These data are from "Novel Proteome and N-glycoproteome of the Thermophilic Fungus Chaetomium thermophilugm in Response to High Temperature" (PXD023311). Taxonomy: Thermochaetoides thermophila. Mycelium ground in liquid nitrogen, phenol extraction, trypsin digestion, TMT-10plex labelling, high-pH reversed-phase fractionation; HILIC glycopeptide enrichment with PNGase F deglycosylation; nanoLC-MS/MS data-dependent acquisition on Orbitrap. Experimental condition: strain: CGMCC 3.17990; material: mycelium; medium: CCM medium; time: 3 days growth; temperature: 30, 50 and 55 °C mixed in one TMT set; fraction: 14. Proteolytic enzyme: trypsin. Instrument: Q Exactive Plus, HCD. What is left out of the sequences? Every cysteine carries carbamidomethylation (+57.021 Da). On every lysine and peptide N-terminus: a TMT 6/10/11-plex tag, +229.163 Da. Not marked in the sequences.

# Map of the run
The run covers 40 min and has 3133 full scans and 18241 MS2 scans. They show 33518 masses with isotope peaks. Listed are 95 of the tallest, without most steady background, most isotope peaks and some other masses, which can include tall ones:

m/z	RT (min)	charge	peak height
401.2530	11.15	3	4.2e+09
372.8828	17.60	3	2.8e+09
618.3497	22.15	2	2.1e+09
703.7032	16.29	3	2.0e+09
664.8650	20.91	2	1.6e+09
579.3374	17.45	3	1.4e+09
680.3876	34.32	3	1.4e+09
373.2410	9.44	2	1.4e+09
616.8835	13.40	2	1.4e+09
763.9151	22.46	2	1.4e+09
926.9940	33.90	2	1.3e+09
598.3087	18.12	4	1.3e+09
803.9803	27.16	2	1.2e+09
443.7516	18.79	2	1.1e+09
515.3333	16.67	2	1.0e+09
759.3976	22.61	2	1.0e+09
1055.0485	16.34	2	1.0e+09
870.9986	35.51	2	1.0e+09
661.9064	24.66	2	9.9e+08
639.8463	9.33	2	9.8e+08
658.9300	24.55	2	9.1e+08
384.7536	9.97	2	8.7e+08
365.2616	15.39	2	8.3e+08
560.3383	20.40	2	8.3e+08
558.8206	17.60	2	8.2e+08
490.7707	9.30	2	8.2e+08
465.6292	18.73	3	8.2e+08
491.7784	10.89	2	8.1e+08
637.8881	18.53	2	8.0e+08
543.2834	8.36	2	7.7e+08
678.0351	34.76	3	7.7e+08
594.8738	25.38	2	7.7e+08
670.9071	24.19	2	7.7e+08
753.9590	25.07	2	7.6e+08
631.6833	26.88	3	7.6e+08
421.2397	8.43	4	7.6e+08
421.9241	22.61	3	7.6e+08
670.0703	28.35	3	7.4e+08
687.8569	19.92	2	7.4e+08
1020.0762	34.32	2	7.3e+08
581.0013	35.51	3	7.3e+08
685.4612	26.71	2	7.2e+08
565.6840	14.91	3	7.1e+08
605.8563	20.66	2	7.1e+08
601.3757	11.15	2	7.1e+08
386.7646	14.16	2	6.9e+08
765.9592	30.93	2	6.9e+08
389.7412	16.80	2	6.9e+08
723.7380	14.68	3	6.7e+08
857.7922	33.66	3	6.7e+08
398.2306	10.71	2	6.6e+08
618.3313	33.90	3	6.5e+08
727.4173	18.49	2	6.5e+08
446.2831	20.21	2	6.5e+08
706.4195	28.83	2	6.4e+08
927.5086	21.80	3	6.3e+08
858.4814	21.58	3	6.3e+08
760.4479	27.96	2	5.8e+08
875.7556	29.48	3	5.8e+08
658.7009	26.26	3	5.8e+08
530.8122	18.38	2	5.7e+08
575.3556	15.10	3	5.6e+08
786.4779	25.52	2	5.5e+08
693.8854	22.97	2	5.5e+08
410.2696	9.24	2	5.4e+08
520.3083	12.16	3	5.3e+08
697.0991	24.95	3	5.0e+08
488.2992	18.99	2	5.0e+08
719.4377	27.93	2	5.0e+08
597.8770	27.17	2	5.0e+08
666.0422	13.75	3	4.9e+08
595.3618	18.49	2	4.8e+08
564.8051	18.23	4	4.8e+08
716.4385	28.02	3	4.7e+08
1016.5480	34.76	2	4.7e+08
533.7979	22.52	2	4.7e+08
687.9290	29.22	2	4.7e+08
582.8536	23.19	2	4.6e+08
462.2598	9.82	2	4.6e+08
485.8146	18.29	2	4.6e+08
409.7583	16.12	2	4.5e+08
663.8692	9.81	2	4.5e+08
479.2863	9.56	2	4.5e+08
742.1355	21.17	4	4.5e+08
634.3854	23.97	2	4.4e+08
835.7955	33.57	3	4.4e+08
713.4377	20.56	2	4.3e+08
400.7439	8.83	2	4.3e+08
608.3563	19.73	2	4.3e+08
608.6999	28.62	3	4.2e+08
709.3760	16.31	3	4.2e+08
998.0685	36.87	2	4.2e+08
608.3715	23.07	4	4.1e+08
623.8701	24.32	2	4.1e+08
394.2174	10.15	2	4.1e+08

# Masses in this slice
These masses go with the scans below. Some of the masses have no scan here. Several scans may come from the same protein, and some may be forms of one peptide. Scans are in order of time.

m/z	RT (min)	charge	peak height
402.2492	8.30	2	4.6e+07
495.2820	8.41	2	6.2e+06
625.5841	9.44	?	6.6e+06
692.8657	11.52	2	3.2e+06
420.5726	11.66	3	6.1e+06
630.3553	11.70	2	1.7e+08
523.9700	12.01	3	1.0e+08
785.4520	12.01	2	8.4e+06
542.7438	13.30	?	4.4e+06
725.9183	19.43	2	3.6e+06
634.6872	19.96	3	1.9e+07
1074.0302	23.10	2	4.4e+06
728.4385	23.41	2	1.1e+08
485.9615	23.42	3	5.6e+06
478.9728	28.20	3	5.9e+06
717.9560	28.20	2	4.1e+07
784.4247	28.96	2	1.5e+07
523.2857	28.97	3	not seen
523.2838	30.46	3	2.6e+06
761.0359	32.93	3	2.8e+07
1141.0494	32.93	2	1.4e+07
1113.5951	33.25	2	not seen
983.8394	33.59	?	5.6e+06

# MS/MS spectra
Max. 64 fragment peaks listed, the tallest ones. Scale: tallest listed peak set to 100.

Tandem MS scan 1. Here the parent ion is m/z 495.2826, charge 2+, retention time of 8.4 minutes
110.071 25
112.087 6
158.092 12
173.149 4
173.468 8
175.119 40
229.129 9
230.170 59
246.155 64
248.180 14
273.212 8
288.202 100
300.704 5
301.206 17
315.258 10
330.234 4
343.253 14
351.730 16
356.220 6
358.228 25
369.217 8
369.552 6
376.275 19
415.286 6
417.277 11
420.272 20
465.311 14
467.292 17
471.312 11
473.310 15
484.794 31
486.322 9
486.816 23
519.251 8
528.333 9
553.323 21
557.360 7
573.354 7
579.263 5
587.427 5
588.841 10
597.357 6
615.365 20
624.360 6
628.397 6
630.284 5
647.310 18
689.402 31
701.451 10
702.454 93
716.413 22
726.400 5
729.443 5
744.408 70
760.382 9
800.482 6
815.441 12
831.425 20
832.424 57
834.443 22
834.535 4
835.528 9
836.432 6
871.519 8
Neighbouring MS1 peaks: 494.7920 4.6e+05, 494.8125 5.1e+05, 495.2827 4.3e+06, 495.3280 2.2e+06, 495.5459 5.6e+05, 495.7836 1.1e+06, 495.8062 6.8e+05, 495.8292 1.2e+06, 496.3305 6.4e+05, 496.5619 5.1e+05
Peak labels:
immonium R-NH3 112.09
y1-NH3 158.09
y1 175.12
y2-NH3 229.13
tag ion 230.17
y2 246.16
a1 315.26
b1 343.25
b2 471.31
y5 519.25
b3 528.33
b4-H2O 597.36
b4 615.37
y6-NH3 630.28
y6 647.31
a5 716.41
b5-H2O 726.40
b5 744.41
b6 815.44
Peptide: LQGSEAR
Assignment confidence: high, 99%
Source protein: Sugar phosphate phosphatase (CTHT_0068600, G0SH40, Chaetomium thermophilum)

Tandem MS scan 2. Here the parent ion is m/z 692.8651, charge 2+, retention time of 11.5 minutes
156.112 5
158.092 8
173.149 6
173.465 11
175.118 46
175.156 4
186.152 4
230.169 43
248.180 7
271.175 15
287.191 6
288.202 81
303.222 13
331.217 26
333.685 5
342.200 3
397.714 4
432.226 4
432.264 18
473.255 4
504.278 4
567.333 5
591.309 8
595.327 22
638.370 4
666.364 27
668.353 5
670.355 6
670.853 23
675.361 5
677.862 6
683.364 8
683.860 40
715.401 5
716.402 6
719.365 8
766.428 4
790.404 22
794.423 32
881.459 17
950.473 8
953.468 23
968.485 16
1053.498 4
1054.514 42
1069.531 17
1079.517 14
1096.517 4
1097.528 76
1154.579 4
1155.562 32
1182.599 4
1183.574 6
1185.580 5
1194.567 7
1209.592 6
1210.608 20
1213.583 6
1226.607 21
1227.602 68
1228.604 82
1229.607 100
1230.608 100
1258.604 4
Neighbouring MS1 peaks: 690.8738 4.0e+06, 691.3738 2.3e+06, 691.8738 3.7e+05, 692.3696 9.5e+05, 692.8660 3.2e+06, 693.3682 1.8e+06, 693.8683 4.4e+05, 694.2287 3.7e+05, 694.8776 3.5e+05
Peak labels:
y1-NH3 158.09
y1 175.12
tag ion 230.17
y2-NH3 271.18
y2 288.20
a1 303.22
b1 331.22
b2 432.26
y4 504.28
a3 567.33
y5 591.31
b3 595.33
a4 638.37
b4 666.36
precursor-H2O++ 683.86
y6 719.37
a5 766.43
y7 790.40
b5 794.42
b6 881.46
b7-H2O 950.47
y8 953.47
b7 968.49
y9 1054.51
a8 1069.53
b8-H2O 1079.52
b8 1097.53
b9 1210.61
Peptide: TTYAQSSQ[Deamidated]IR
Assignment confidence: high, 99%
Source protein: Small ribosomal subunit protein eS1 (RPS1, G0S7T8, Chaetomium thermophilum)

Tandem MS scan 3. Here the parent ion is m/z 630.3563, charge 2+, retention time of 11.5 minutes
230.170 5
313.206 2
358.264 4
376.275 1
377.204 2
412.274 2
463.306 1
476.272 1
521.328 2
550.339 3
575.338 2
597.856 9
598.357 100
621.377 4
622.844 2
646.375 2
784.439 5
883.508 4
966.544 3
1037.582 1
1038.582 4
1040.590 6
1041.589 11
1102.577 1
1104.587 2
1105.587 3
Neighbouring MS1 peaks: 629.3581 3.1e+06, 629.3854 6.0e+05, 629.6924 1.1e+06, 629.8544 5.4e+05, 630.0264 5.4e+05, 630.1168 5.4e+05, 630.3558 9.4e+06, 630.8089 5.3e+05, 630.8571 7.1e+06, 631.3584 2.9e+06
Peak labels:
tag ion 230.17
y1-H2O 358.26
y1 376.28
b1 377.20
b2-CH4SO 412.27
y2 463.31
b2 476.27
y3 550.34
b3-CH4SO 575.34
precursor-CH4SO++ 598.36
y4 621.38
b4-CH4SO 646.38
y5 784.44
y6 883.51
Peptide: M[Oxidation]VYASSK
Assignment confidence: fairly high, 90%
Source protein: Cofilin (CTHT_0006070, G0RYB2, Chaetomium thermophilum)

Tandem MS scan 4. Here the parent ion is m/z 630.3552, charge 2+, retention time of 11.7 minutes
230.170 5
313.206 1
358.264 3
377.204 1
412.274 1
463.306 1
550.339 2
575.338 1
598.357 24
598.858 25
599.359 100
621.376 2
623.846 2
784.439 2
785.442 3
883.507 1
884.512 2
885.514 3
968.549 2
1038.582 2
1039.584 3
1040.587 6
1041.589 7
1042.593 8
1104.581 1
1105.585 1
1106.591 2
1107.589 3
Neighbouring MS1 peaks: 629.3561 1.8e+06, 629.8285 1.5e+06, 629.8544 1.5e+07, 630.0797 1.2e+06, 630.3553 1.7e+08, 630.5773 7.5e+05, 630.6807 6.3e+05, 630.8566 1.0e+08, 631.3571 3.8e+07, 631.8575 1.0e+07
The same precursor as scan 3 and at about the same time. Shared peaks include that scan's b1, y2, y3, y4, y5 and y6.
Peak labels:
tag ion 230.17
y1-H2O 358.26
b1 377.20
b2-CH4SO 412.27
y2 463.31
y3 550.34
b3-CH4SO 575.34
precursor-CH4SO++ 598.36
precursor-CH4SO++ isotope 598.86
y4 621.38
y5 784.44
y6 883.51
Peptide: M[Oxidation]VYASSK
Assignment confidence: fairly high, 90%
Source protein: Cofilin (CTHT_0006070, G0RYB2, Chaetomium thermophilum)

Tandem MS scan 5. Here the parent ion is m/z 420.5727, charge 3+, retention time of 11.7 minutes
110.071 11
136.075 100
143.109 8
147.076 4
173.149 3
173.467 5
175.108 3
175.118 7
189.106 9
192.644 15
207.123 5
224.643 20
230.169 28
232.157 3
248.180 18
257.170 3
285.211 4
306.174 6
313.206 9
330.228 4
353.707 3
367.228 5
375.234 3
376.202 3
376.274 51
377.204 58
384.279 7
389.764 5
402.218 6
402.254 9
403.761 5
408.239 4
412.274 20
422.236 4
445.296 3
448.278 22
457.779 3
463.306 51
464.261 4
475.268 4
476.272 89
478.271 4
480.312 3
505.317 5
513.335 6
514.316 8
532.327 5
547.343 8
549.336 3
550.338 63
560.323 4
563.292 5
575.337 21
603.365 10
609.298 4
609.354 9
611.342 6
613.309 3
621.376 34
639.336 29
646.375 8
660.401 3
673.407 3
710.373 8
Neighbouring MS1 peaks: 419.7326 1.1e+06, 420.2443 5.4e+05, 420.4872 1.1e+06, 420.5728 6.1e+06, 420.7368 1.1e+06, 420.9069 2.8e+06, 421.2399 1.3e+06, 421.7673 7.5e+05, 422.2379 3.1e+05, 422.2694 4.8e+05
Same neutral mass as scan 4, at another charge and at about the same time. Recurring here: that scan's b1, y2, y3 and y4.
Peak labels:
immonium Y 136.08
tag ion 230.17
y2++ 232.16
y1 376.27
b1 377.20
b2-CH4SO 412.27
y2-H2O 445.30
a2 448.28
y2 463.31
b2 476.27
y3-H2O 532.33
y3 550.34
b3-CH4SO 575.34
y4-H2O 603.37
a3 611.34
y4 621.38
b3 639.34
b4-CH4SO 646.38
b4 710.37
Peptide: M[Oxidation]VYASSK
Assignment confidence: high, 99%
Source protein: Cofilin (CTHT_0006070, G0RYB2, Chaetomium thermophilum)

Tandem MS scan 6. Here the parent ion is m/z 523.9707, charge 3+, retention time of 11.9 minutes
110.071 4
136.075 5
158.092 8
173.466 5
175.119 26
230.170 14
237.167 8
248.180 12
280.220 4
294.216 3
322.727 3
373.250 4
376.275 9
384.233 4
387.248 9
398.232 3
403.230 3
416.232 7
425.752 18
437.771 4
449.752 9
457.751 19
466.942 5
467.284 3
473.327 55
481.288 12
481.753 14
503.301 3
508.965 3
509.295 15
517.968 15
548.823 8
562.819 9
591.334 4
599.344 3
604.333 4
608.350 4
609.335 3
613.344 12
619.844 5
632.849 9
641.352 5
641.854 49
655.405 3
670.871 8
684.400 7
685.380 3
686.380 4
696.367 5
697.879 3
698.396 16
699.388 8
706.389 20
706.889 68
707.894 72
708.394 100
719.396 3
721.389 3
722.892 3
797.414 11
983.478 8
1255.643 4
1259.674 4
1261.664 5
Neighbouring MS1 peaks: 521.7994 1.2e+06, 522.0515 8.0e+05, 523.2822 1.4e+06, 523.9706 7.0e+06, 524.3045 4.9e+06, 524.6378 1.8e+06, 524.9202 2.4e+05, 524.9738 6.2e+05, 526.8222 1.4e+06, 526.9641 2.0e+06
Peak labels:
immonium Y 136.08
y1-NH3 158.09
y1 175.12
tag ion 230.17
b1++ 294.22
b2++ 322.73
b3++ 387.25
b4++ 437.77
b5++ 481.29
precursor-H2O+++ 517.97
b6++ 562.82
b7-H2O++ 604.33
y5 609.34
b7++ 613.34
b8-H2O++ 632.85
b8++ 641.85
y6 696.37
b9++ 698.40
y7 797.41
y9 983.48
Peptide: KGETSYTGLR
Assignment confidence: high, 99%
Source protein: Mitochondrial aspartate-glutamate transporter AGC1 (CTHT_0052990, G0SDU1, Chaetomium thermophilum)

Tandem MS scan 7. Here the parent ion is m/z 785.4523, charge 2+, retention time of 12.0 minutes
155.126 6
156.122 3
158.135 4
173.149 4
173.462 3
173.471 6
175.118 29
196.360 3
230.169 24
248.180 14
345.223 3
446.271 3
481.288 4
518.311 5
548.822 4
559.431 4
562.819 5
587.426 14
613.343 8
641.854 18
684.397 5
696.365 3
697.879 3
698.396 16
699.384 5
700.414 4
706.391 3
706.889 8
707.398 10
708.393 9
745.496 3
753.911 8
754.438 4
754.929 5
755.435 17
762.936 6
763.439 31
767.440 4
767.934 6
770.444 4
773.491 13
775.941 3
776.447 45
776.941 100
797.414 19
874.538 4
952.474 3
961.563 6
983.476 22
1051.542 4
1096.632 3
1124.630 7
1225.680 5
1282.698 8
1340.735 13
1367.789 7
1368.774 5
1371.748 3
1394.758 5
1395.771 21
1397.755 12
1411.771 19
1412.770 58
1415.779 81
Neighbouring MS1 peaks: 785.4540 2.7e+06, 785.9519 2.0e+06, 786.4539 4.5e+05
The same neutral mass as scan 6, at another charge and at about the same time. Recurring here: scan 6's b6++, b7++, b8++, b9++, y1, y6, y7 and y9.
Peak labels:
y1 175.12
tag ion 230.17
y3 345.22
y4 446.27
b5++ 481.29
a1 559.43
b6++ 562.82
b1 587.43
b7++ 613.34
b8++ 641.85
y6 696.37
b9++ 698.40
a3 745.50
b3 773.49
precursor-H2O++ 776.45
precursor-NH3++ 776.94
y7 797.41
b4 874.54
b5 961.56
y9 983.48
a6 1096.63
b6 1124.63
b7 1225.68
b8 1282.70
Peptide: KGETSYTGLR
Assignment confidence: high, 99%
Source protein: Mitochondrial aspartate-glutamate transporter AGC1 (CTHT_0052990, G0SDU1, Chaetomium thermophilum)

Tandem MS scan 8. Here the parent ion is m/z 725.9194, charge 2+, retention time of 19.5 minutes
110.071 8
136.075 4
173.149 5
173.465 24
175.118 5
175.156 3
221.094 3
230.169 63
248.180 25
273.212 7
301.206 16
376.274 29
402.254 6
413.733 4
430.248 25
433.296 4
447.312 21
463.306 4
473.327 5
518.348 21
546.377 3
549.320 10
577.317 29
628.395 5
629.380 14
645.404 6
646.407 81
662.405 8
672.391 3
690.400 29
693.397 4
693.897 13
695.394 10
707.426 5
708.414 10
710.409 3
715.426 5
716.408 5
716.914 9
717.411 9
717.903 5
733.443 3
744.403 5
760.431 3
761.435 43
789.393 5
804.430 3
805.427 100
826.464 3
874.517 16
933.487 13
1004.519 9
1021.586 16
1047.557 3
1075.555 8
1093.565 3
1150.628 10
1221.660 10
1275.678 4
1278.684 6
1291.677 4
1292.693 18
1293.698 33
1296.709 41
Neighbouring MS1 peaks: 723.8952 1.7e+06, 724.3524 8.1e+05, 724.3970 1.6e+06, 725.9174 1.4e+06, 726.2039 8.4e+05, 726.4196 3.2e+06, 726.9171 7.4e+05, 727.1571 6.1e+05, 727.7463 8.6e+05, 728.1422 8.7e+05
Peak labels:
tag ion 230.17
a1 273.21
b1 301.21
y1 376.27
a2 402.25
b2 430.25
y2 447.31
y3 518.35
a3 549.32
b3 577.32
y4-H2O 628.40
y4-NH3 629.38
y4 646.41
a4 662.41
b4-H2O 672.39
b4 690.40
precursor-H2O++ 716.91
precursor-H2O++ isotope 717.41
y5-NH3 744.40
y5 761.44
b5 805.43
y6 874.52
b6 933.49
b7 1004.52
y7 1021.59
a8 1047.56
b8 1075.56
y8 1150.63
Peptide: AEFLN[Deamidated]QAAK
Assignment confidence: high, 99%
Source protein: Mitochondrial aspartate-glutamate transporter AGC1 (CTHT_0052990, G0SDU1, Chaetomium thermophilum)

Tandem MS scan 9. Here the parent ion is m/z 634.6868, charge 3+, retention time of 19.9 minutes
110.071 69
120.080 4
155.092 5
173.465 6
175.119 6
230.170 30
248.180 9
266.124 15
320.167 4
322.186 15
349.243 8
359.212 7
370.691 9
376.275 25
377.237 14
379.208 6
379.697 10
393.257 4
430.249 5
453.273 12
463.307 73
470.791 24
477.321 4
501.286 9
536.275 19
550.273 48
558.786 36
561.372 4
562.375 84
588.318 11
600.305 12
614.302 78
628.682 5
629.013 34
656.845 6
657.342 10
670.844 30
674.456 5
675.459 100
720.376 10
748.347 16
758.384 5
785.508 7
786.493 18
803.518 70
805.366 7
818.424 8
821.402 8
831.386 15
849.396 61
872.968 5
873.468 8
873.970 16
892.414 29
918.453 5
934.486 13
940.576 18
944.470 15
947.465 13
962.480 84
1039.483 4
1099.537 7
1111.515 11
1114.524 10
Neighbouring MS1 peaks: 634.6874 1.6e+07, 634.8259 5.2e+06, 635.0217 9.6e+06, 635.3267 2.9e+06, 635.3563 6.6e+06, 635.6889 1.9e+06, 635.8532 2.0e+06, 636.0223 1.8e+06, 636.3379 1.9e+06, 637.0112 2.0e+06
Peak labels:
immonium H 110.07
tag ion 230.17
int HQ 266.12
b1 359.21
y1 376.28
int LHQ 379.21
y5-H2O++ 393.26
b2 430.25
y2 463.31
y6++ 470.79
b3 501.29
b8++ 550.27
y3 562.38
b4 588.32
b9++ 614.30
precursor-H2O+++ 628.68
precursor-NH3+++ 629.01
b10++ 670.84
y4 675.46
b11++ 720.38
b5 748.35
y5-H2O 785.51
y5-NH3 786.49
y5 803.52
a6 821.40
b6-H2O 831.39
b6 849.40
a7 934.49
y6 940.58
b7-H2O 944.47
b7 962.48
b8 1099.54
Peptide: EAASCTLHQLVSK
Assignment confidence: high, 99%
Source protein: Small ribosomal subunit protein eS1 (RPS1, G0S7T8, Chaetomium thermophilum)

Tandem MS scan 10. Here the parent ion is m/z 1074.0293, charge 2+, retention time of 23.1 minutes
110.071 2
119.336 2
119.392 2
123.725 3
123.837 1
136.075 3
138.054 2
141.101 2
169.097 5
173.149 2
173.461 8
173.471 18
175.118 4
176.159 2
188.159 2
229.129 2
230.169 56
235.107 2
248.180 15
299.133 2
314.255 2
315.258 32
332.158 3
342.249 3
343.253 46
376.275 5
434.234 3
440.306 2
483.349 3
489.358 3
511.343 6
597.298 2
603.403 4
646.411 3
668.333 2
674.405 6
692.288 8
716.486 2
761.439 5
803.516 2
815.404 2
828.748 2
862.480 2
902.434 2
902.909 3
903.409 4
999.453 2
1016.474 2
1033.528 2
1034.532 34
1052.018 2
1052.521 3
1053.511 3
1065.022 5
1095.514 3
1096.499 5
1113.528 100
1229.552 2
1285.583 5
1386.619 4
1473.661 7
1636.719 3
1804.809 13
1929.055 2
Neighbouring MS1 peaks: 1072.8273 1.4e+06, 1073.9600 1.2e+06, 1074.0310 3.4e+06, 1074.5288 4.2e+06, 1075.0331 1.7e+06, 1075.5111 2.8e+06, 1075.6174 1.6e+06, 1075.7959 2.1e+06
Peak labels:
immonium Y 136.08
int PA-CO 141.10
int PA 169.10
y1 175.12
y2-NH3 229.13
tag ion 230.17
int AY 235.11
int PNS 299.13
a1 315.26
int PAY 332.16
b1 343.25
y4 434.23
b2 440.31
a3 483.35
b3 511.34
y5 597.30
a4 646.41
y6 668.33
b4 674.41
b5 761.44
y7 815.40
b6 862.48
y8 902.43
y17++ 902.91
y17++ isotope 903.41
y9-NH3 999.45
y9 1016.47
b8 1034.53
precursor-H2O++ 1065.02
y10-H2O 1095.51
y10-NH3 1096.50
y10 1113.53
y12 1285.58
y13 1386.62
y14 1473.66
y15 1636.72
y17 1804.81
Peptide: LPAYSTGDPNSFAYSTAR
Assignment confidence: high, 99%
Source protein: Sugar phosphate phosphatase (CTHT_0068600, G0SH40, Chaetomium thermophilum)

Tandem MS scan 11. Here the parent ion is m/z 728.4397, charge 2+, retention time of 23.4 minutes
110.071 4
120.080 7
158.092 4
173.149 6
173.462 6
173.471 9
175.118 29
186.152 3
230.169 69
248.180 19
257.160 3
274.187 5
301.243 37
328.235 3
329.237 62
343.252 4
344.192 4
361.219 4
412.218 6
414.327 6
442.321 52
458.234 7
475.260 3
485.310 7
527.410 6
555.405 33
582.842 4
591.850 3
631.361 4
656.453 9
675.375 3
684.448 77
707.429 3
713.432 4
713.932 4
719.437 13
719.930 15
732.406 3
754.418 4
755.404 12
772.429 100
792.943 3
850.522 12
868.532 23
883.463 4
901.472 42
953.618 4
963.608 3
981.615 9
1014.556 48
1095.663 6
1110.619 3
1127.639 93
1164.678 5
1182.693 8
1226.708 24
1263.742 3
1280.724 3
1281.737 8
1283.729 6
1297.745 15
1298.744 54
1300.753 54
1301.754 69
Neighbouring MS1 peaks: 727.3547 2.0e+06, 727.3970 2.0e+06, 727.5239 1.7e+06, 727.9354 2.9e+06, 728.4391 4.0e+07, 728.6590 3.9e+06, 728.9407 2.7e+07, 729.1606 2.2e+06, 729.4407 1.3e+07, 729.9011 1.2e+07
Peak labels:
y1-NH3 158.09
y1 175.12
tag ion 230.17
y2-NH3 257.16
y2 274.19
a1 301.24
b1 329.24
y3-NH3 344.19
y3 361.22
int PSIN 412.22
a2 414.33
b2 442.32
y4-NH3 458.23
y4 475.26
a3 527.41
b3 555.41
a4 656.45
y6 675.38
b4 684.45
precursor-H2O++ 719.44
precursor-NH3++ 719.93
y7-H2O 754.42
y7-NH3 755.40
y7 772.43
b6-H2O 850.52
b6 868.53
y8-H2O 883.46
y8 901.47
a7 953.62
b7-H2O 963.61
b7 981.62
y9 1014.56
b8 1095.66
y10-NH3 1110.62
y10 1127.64
b9-H2O 1164.68
b9 1182.69
b10-H2O 1263.74
Peptide: VLIEPSINSVR
Assignment confidence: high, 99%
Source protein: ARP2/3 complex 20 kDa subunit-like protein (CTHT_0011590, G0S0X6, Chaetomium thermophilum)

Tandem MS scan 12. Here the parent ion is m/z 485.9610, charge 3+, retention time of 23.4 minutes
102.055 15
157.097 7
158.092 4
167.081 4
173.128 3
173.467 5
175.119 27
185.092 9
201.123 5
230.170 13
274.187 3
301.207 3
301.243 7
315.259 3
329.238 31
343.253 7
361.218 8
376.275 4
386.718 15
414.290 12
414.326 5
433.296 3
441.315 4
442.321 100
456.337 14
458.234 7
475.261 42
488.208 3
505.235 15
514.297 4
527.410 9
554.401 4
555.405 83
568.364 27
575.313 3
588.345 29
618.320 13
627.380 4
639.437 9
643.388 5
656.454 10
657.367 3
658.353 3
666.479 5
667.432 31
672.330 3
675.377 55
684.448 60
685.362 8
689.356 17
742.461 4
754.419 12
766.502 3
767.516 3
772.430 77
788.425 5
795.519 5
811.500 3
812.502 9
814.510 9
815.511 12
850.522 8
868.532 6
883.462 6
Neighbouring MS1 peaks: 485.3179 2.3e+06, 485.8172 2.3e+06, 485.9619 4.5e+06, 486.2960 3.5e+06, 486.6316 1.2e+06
Same neutral mass as scan 11, in a different charge state and at about the same time. The peaks in common include that scan's b4, b6, y1, y2, y3, y4, y6 and y7.
Peak labels:
immonium E 102.06
int PS-CO 157.10
y1-NH3 158.09
int PS-H2O 167.08
int SI-CO 173.13
y1 175.12
int PS 185.09
int SI 201.12
tag ion 230.17
y2 274.19
a1 301.24
b1 329.24
y3 361.22
y7++ 386.72
a2 414.33
b2 442.32
y4-NH3 458.23
y4 475.26
a3 527.41
b3 555.41
y5 588.35
a4 656.45
y6-H2O 657.37
y6-NH3 658.35
y6 675.38
b4 684.45
y7-H2O 754.42
y7 772.43
b6-H2O 850.52
b6 868.53
y8-H2O 883.46
Peptide: VLIEPSINSVR
Assignment confidence: high, 99%
Source protein: ARP2/3 complex 20 kDa subunit-like protein (CTHT_0011590, G0S0X6, Chaetomium thermophilum)
Looks chimeric with: ALPGVVALSERN (3+), giving b2 414.29, y4 505.24, b4 568.36, y5 618.32, b5 667.43, y6 689.36, b6 766.50, y7 788.43

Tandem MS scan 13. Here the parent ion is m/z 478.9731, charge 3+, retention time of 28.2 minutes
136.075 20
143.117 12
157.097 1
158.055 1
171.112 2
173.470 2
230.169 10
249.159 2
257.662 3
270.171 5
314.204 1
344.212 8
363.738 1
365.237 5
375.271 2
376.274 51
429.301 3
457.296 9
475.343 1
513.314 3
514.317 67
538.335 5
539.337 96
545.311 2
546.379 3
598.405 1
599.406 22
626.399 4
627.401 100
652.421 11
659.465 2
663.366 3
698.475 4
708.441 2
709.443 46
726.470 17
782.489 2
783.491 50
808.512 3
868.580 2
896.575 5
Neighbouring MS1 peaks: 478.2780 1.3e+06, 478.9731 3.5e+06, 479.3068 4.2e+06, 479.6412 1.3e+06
Peak labels:
immonium Y 136.08
int LG-CO 143.12
int VG 157.10
int LG 171.11
tag ion 230.17
y2++ 270.17
b1 344.21
y1 376.27
a2 429.30
b2 457.30
b3 514.32
y2 539.34
a4 599.41
b4 627.40
y3 652.42
a5 698.48
y4 709.44
b5 726.47
b6 783.49
y5 808.51
a7 868.58
b7 896.58
Peptide: NLGLVGLYK
Assignment confidence: high, 99%
Source protein: Mitochondrial aspartate-glutamate transporter AGC1 (CTHT_0052990, G0SDU1, Chaetomium thermophilum)

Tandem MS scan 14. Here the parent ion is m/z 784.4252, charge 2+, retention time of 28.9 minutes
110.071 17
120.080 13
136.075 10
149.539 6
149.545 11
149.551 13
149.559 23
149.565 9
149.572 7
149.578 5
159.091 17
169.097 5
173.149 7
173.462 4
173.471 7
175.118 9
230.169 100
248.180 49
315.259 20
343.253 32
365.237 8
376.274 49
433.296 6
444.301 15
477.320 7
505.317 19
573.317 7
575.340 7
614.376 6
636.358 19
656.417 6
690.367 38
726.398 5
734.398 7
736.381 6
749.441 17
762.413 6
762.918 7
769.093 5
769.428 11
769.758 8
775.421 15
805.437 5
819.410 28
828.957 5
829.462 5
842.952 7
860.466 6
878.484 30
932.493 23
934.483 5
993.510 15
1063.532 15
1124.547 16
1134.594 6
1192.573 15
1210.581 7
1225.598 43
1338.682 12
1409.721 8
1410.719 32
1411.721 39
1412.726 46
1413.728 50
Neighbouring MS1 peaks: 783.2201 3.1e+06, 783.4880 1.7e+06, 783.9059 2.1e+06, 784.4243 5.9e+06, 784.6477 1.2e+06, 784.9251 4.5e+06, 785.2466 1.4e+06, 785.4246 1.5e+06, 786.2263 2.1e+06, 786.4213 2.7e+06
Peak labels:
tag ion 230.17
a1 315.26
b1 343.25
y1 376.27
b2 444.30
y2 505.32
b3 575.34
y3 636.36
b4 690.37
y4 749.44
precursor-H2O++ 775.42
b5 819.41
y5-H2O 860.47
y5 878.48
b6 932.49
y6 993.51
b7 1063.53
y7 1124.55
b8 1192.57
y8 1225.60
Peptide: ITMDELMEK
Assignment confidence: high, 99%
Source protein: Large ribosomal subunit protein uL13m (CTHT_0071380, G0SFM5, Chaetomium thermophilum)

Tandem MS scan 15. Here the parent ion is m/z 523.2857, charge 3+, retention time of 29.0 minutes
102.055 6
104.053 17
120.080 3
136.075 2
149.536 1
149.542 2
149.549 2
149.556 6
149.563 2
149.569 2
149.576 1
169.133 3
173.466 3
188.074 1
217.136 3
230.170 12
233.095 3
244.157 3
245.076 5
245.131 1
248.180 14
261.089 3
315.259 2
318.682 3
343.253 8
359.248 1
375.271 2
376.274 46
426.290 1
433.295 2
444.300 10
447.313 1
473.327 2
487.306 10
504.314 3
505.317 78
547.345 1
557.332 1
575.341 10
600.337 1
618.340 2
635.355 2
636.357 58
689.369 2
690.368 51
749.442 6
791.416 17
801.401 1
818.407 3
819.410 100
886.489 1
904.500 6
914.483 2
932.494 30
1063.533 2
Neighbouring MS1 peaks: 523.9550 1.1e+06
The same neutral mass as scan 14, in a different charge state and at about the same time. The peaks in common include scan 14's b4, b5, b6, b7, y1, y2, y3 and y4.
Peak labels:
immonium E 102.06
immonium M 104.05
int LM-CO 217.14
tag ion 230.17
int TM 233.10
y2-H2O++ 244.16
int DE 245.08
int LM 245.13
int ME 261.09
a1 315.26
y3++ 318.68
b1 343.25
y1-NH3 359.25
y1 376.27
b2-H2O 426.29
b2 444.30
y2-H2O 487.31
y2 505.32
a3 547.35
b3-H2O 557.33
b3 575.34
y3 636.36
b4 690.37
y4 749.44
a5 791.42
b5-H2O 801.40
b5 819.41
a6 904.50
b6-H2O 914.48
b6 932.49
b7 1063.53
Peptide: ITMDELMEK
Assignment confidence: high, 99%
Source protein: Large ribosomal subunit protein uL13m (CTHT_0071380, G0SFM5, Chaetomium thermophilum)

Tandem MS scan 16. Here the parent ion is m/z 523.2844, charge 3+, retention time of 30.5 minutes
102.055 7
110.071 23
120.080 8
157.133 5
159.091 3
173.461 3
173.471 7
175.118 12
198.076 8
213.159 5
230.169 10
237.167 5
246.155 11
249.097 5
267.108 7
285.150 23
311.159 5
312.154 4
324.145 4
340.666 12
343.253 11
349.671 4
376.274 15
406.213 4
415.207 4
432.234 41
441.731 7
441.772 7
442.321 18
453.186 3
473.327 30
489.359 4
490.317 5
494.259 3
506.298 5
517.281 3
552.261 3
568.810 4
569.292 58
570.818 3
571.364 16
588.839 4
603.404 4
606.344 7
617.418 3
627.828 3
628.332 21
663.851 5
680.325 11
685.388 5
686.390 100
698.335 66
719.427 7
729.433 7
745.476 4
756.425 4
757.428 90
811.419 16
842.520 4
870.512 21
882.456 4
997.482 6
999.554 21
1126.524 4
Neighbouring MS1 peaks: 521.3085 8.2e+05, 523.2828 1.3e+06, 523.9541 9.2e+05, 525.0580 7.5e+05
Peak labels:
immonium E 102.06
immonium H 110.07
immonium W 159.09
y1 175.12
tag ion 230.17
y2 246.16
int EH-H2O 249.10
int EH 267.11
y4++ 285.15
int HW 324.15
y5-H2O++ 340.67
b1 343.25
y5++ 349.67
y6++ 406.21
y3-NH3 415.21
y3 432.23
y7++ 441.73
b2 442.32
int EHW 453.19
precursor-H2O+++ 517.28
y4-NH3 552.26
b8++ 568.81
y4 569.29
b3 571.36
y5-H2O 680.33
b4 686.39
y5 698.34
a5 729.43
b5 757.43
y6 811.42
a6 842.52
b6 870.51
y7 882.46
y8 997.48
b7 999.55
y9 1126.52
Peptide: LVEDAIEHWAR
Assignment confidence: high, 99%
Source protein: Vacuolar membrane-associated protein IML1 (CTHT_0033540, G0S5T4, Chaetomium thermophilum)

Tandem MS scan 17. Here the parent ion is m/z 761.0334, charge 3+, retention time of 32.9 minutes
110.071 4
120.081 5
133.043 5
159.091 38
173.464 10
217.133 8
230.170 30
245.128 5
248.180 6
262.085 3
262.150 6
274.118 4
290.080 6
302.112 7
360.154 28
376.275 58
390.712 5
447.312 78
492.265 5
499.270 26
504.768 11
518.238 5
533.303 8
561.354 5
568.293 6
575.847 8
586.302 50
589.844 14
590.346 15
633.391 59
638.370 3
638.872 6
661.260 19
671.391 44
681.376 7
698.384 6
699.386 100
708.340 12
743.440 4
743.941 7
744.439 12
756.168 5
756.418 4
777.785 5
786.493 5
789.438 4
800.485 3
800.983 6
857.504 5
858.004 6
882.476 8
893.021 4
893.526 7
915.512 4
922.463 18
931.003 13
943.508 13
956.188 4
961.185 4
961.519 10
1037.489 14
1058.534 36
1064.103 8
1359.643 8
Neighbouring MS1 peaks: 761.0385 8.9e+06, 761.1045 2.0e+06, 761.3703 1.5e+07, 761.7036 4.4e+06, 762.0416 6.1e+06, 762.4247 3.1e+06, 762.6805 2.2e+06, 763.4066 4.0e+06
Peak labels:
immonium F 120.08
immonium C(cam) 133.04
immonium W 159.09
int PF-CO 217.13
tag ion 230.17
int PF 245.13
int CE-CO 262.09
int DW-CO 274.12
int CE 290.08
int DW 302.11
int PFD 360.15
y1 376.28
y2 447.31
b3 499.27
b4-H2O 568.29
b4 586.30
y3 633.39
int PFDWD 661.26
a5 671.39
b5-H2O 681.38
b5 699.39
a7 915.51
y5 922.46
b7 943.51
y6 1037.49
b8 1058.53
b10 1359.64
Peptide: GPDSIPFDWDCEWAK
Assignment confidence: high, 99%
Source protein: Mitochondrial aspartate-glutamate transporter AGC1 (CTHT_0052990, G0SDU1, Chaetomium thermophilum)

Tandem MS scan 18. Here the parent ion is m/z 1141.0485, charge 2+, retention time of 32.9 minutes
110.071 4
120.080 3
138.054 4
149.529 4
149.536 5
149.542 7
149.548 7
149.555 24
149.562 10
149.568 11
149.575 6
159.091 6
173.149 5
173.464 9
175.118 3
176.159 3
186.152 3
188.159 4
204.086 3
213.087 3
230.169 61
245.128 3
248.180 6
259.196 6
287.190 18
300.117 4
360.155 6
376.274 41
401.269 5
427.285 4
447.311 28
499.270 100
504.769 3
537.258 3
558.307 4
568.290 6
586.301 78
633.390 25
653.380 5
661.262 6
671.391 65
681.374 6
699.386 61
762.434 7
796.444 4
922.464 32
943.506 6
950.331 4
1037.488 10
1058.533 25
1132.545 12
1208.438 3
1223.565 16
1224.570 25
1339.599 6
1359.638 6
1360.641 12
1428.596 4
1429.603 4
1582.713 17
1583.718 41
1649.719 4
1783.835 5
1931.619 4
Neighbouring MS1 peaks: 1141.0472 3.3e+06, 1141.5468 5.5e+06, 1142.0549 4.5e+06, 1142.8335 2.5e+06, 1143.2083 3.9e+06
The same neutral mass as scan 17, in a different charge state and at about the same time. The peaks in common include that scan's b7, b8, b10, y1, y2, y3, y5 and y6.
Peak labels:
immonium F 120.08
immonium W 159.09
int PD 213.09
tag ion 230.17
int PF 245.13
a1 259.20
b1 287.19
int PDS 300.12
int PFD 360.16
y1 376.27
y2 447.31
b3 499.27
a4 558.31
b4-H2O 568.29
b4 586.30
y3 633.39
int PFDWD 661.26
a5 671.39
b5-H2O 681.37
b5 699.39
y4 762.43
b6 796.44
y5 922.46
b7 943.51
y6 1037.49
b8 1058.53
precursor-NH3++ 1132.55
y7 1223.57
b10 1359.64
y10 1582.71
Peptide: GPDSIPFDWDCEWAK
Assignment confidence: high, 99%
Source protein: Mitochondrial aspartate-glutamate transporter AGC1 (CTHT_0052990, G0SDU1, Chaetomium thermophilum)

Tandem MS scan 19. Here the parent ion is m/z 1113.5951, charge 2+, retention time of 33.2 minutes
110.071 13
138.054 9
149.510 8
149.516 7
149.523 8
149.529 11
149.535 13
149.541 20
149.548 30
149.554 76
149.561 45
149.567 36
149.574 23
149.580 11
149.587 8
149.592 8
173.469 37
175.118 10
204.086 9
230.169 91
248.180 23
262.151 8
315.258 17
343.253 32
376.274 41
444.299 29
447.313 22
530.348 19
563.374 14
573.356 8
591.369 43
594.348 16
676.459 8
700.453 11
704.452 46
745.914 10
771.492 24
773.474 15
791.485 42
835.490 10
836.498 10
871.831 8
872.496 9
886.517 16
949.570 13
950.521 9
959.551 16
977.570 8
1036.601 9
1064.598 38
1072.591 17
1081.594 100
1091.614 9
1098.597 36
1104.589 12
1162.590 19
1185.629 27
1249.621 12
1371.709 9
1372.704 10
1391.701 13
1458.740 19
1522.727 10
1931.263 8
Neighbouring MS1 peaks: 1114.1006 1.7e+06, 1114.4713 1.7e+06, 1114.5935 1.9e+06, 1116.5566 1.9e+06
Peak labels:
tag ion 230.17
a1 315.26
b1 343.25
y1 376.27
b2 444.30
y2 447.31
y3-CH4SO 530.35
a3 563.37
b3-H2O 573.36
b3 591.37
y3 594.35
a4 676.46
y5-CH4SO 700.45
b4 704.45
y6-CH4SO 771.49
b5-H2O 773.47
b5 791.49
y6 835.49
y6 isotope 836.50
y7-CH4SO 886.52
a6 949.57
y7 950.52
b6-H2O 959.55
b6 977.57
a7 1036.60
b7 1064.60
precursor-CH4SO++ 1081.59
y9-CH4SO 1098.60
precursor-H2O++ 1104.59
y9 1162.59
y10-CH4SO 1185.63
y10 1249.62
y11-CH4SO 1371.71
y11-CH4SO isotope 1372.70
b10 1391.70
y12-CH4SO 1458.74
y12 1522.73
Peptide: ITFLSWSPDDAGIM[Oxidation]AK
Assignment confidence: high, 99%
Source protein: Cofilin (CTHT_0006070, G0RYB2, Chaetomium thermophilum)

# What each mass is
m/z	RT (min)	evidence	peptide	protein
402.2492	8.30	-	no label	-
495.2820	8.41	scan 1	LQGSEAR	Sugar phosphate phosphatase (G0SH40)
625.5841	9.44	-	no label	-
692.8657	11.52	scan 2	TTYAQSSQ[Deamidated]IR	RPS1
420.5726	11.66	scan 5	M[Oxidation]VYASSK	Cofilin (G0RYB2)
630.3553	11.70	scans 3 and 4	M[Oxidation]VYASSK	Cofilin (G0RYB2)
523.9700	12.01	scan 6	KGETSYTGLR	Mitochondrial aspartate-glutamate transporter AGC1 (G0SDU1)
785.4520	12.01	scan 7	KGETSYTGLR	Mitochondrial aspartate-glutamate transporter AGC1 (G0SDU1)
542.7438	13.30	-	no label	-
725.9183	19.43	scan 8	AEFLN[Deamidated]QAAK	Mitochondrial aspartate-glutamate transporter AGC1 (G0SDU1)
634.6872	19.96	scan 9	EAASCTLHQLVSK	RPS1
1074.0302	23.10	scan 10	LPAYSTGDPNSFAYSTAR	Sugar phosphate phosphatase (G0SH40)
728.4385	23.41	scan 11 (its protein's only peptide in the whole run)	VLIEPSINSVR	ARP2/3 complex 20 kDa subunit-like protein (G0S0X6) (rests on one peptide)
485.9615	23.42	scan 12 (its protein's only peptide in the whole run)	VLIEPSINSVR	ARP2/3 complex 20 kDa subunit-like protein (G0S0X6) (rests on one peptide)
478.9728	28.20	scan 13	NLGLVGLYK	Mitochondrial aspartate-glutamate transporter AGC1 (G0SDU1)
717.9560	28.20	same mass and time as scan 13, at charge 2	NLGLVGLYK	Mitochondrial aspartate-glutamate transporter AGC1 (G0SDU1)
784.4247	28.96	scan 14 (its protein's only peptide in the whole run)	ITMDELMEK	Large ribosomal subunit protein uL13m (G0SFM5) (rests on one peptide)
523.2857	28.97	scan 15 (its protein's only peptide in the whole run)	ITMDELMEK	Large ribosomal subunit protein uL13m (G0SFM5) (rests on one peptide)
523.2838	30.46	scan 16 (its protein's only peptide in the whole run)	LVEDAIEHWAR	Vacuolar membrane-associated protein IML1 (G0S5T4) (rests on one peptide)
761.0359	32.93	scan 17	GPDSIPFDWDCEWAK	Mitochondrial aspartate-glutamate transporter AGC1 (G0SDU1)
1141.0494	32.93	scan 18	GPDSIPFDWDCEWAK	Mitochondrial aspartate-glutamate transporter AGC1 (G0SDU1)
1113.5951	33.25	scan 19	ITFLSWSPDDAGIM[Oxidation]AK	Cofilin (G0RYB2)
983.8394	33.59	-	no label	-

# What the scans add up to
- Scans 1 and 10: 2 peptides of Sugar phosphate phosphatase (CTHT_0068600, G0SH40, Chaetomium thermophilum). These scans cover residues 8-25 and 206-212 of its 475 residues.
- Scans 2 and 9: 2 peptides of Small ribosomal subunit protein eS1 (RPS1, G0S7T8, Chaetomium thermophilum). These scans cover residues 153-162 and 175-187 of its 255 residues.
- Scans 3, 4, 5 and 19: 2 peptides of Cofilin (CTHT_0006070, G0RYB2, Chaetomium thermophilum). These scans cover residues 95-117 of its 155 residues.
- Scans 6, 7, 8, 13, 17 and 18: 4 peptides of Mitochondrial aspartate-glutamate transporter AGC1 (CTHT_0052990, G0SDU1, Chaetomium thermophilum). These scans cover residues 136-150, 268-276, 494-502 and 574-583 of its 698 residues.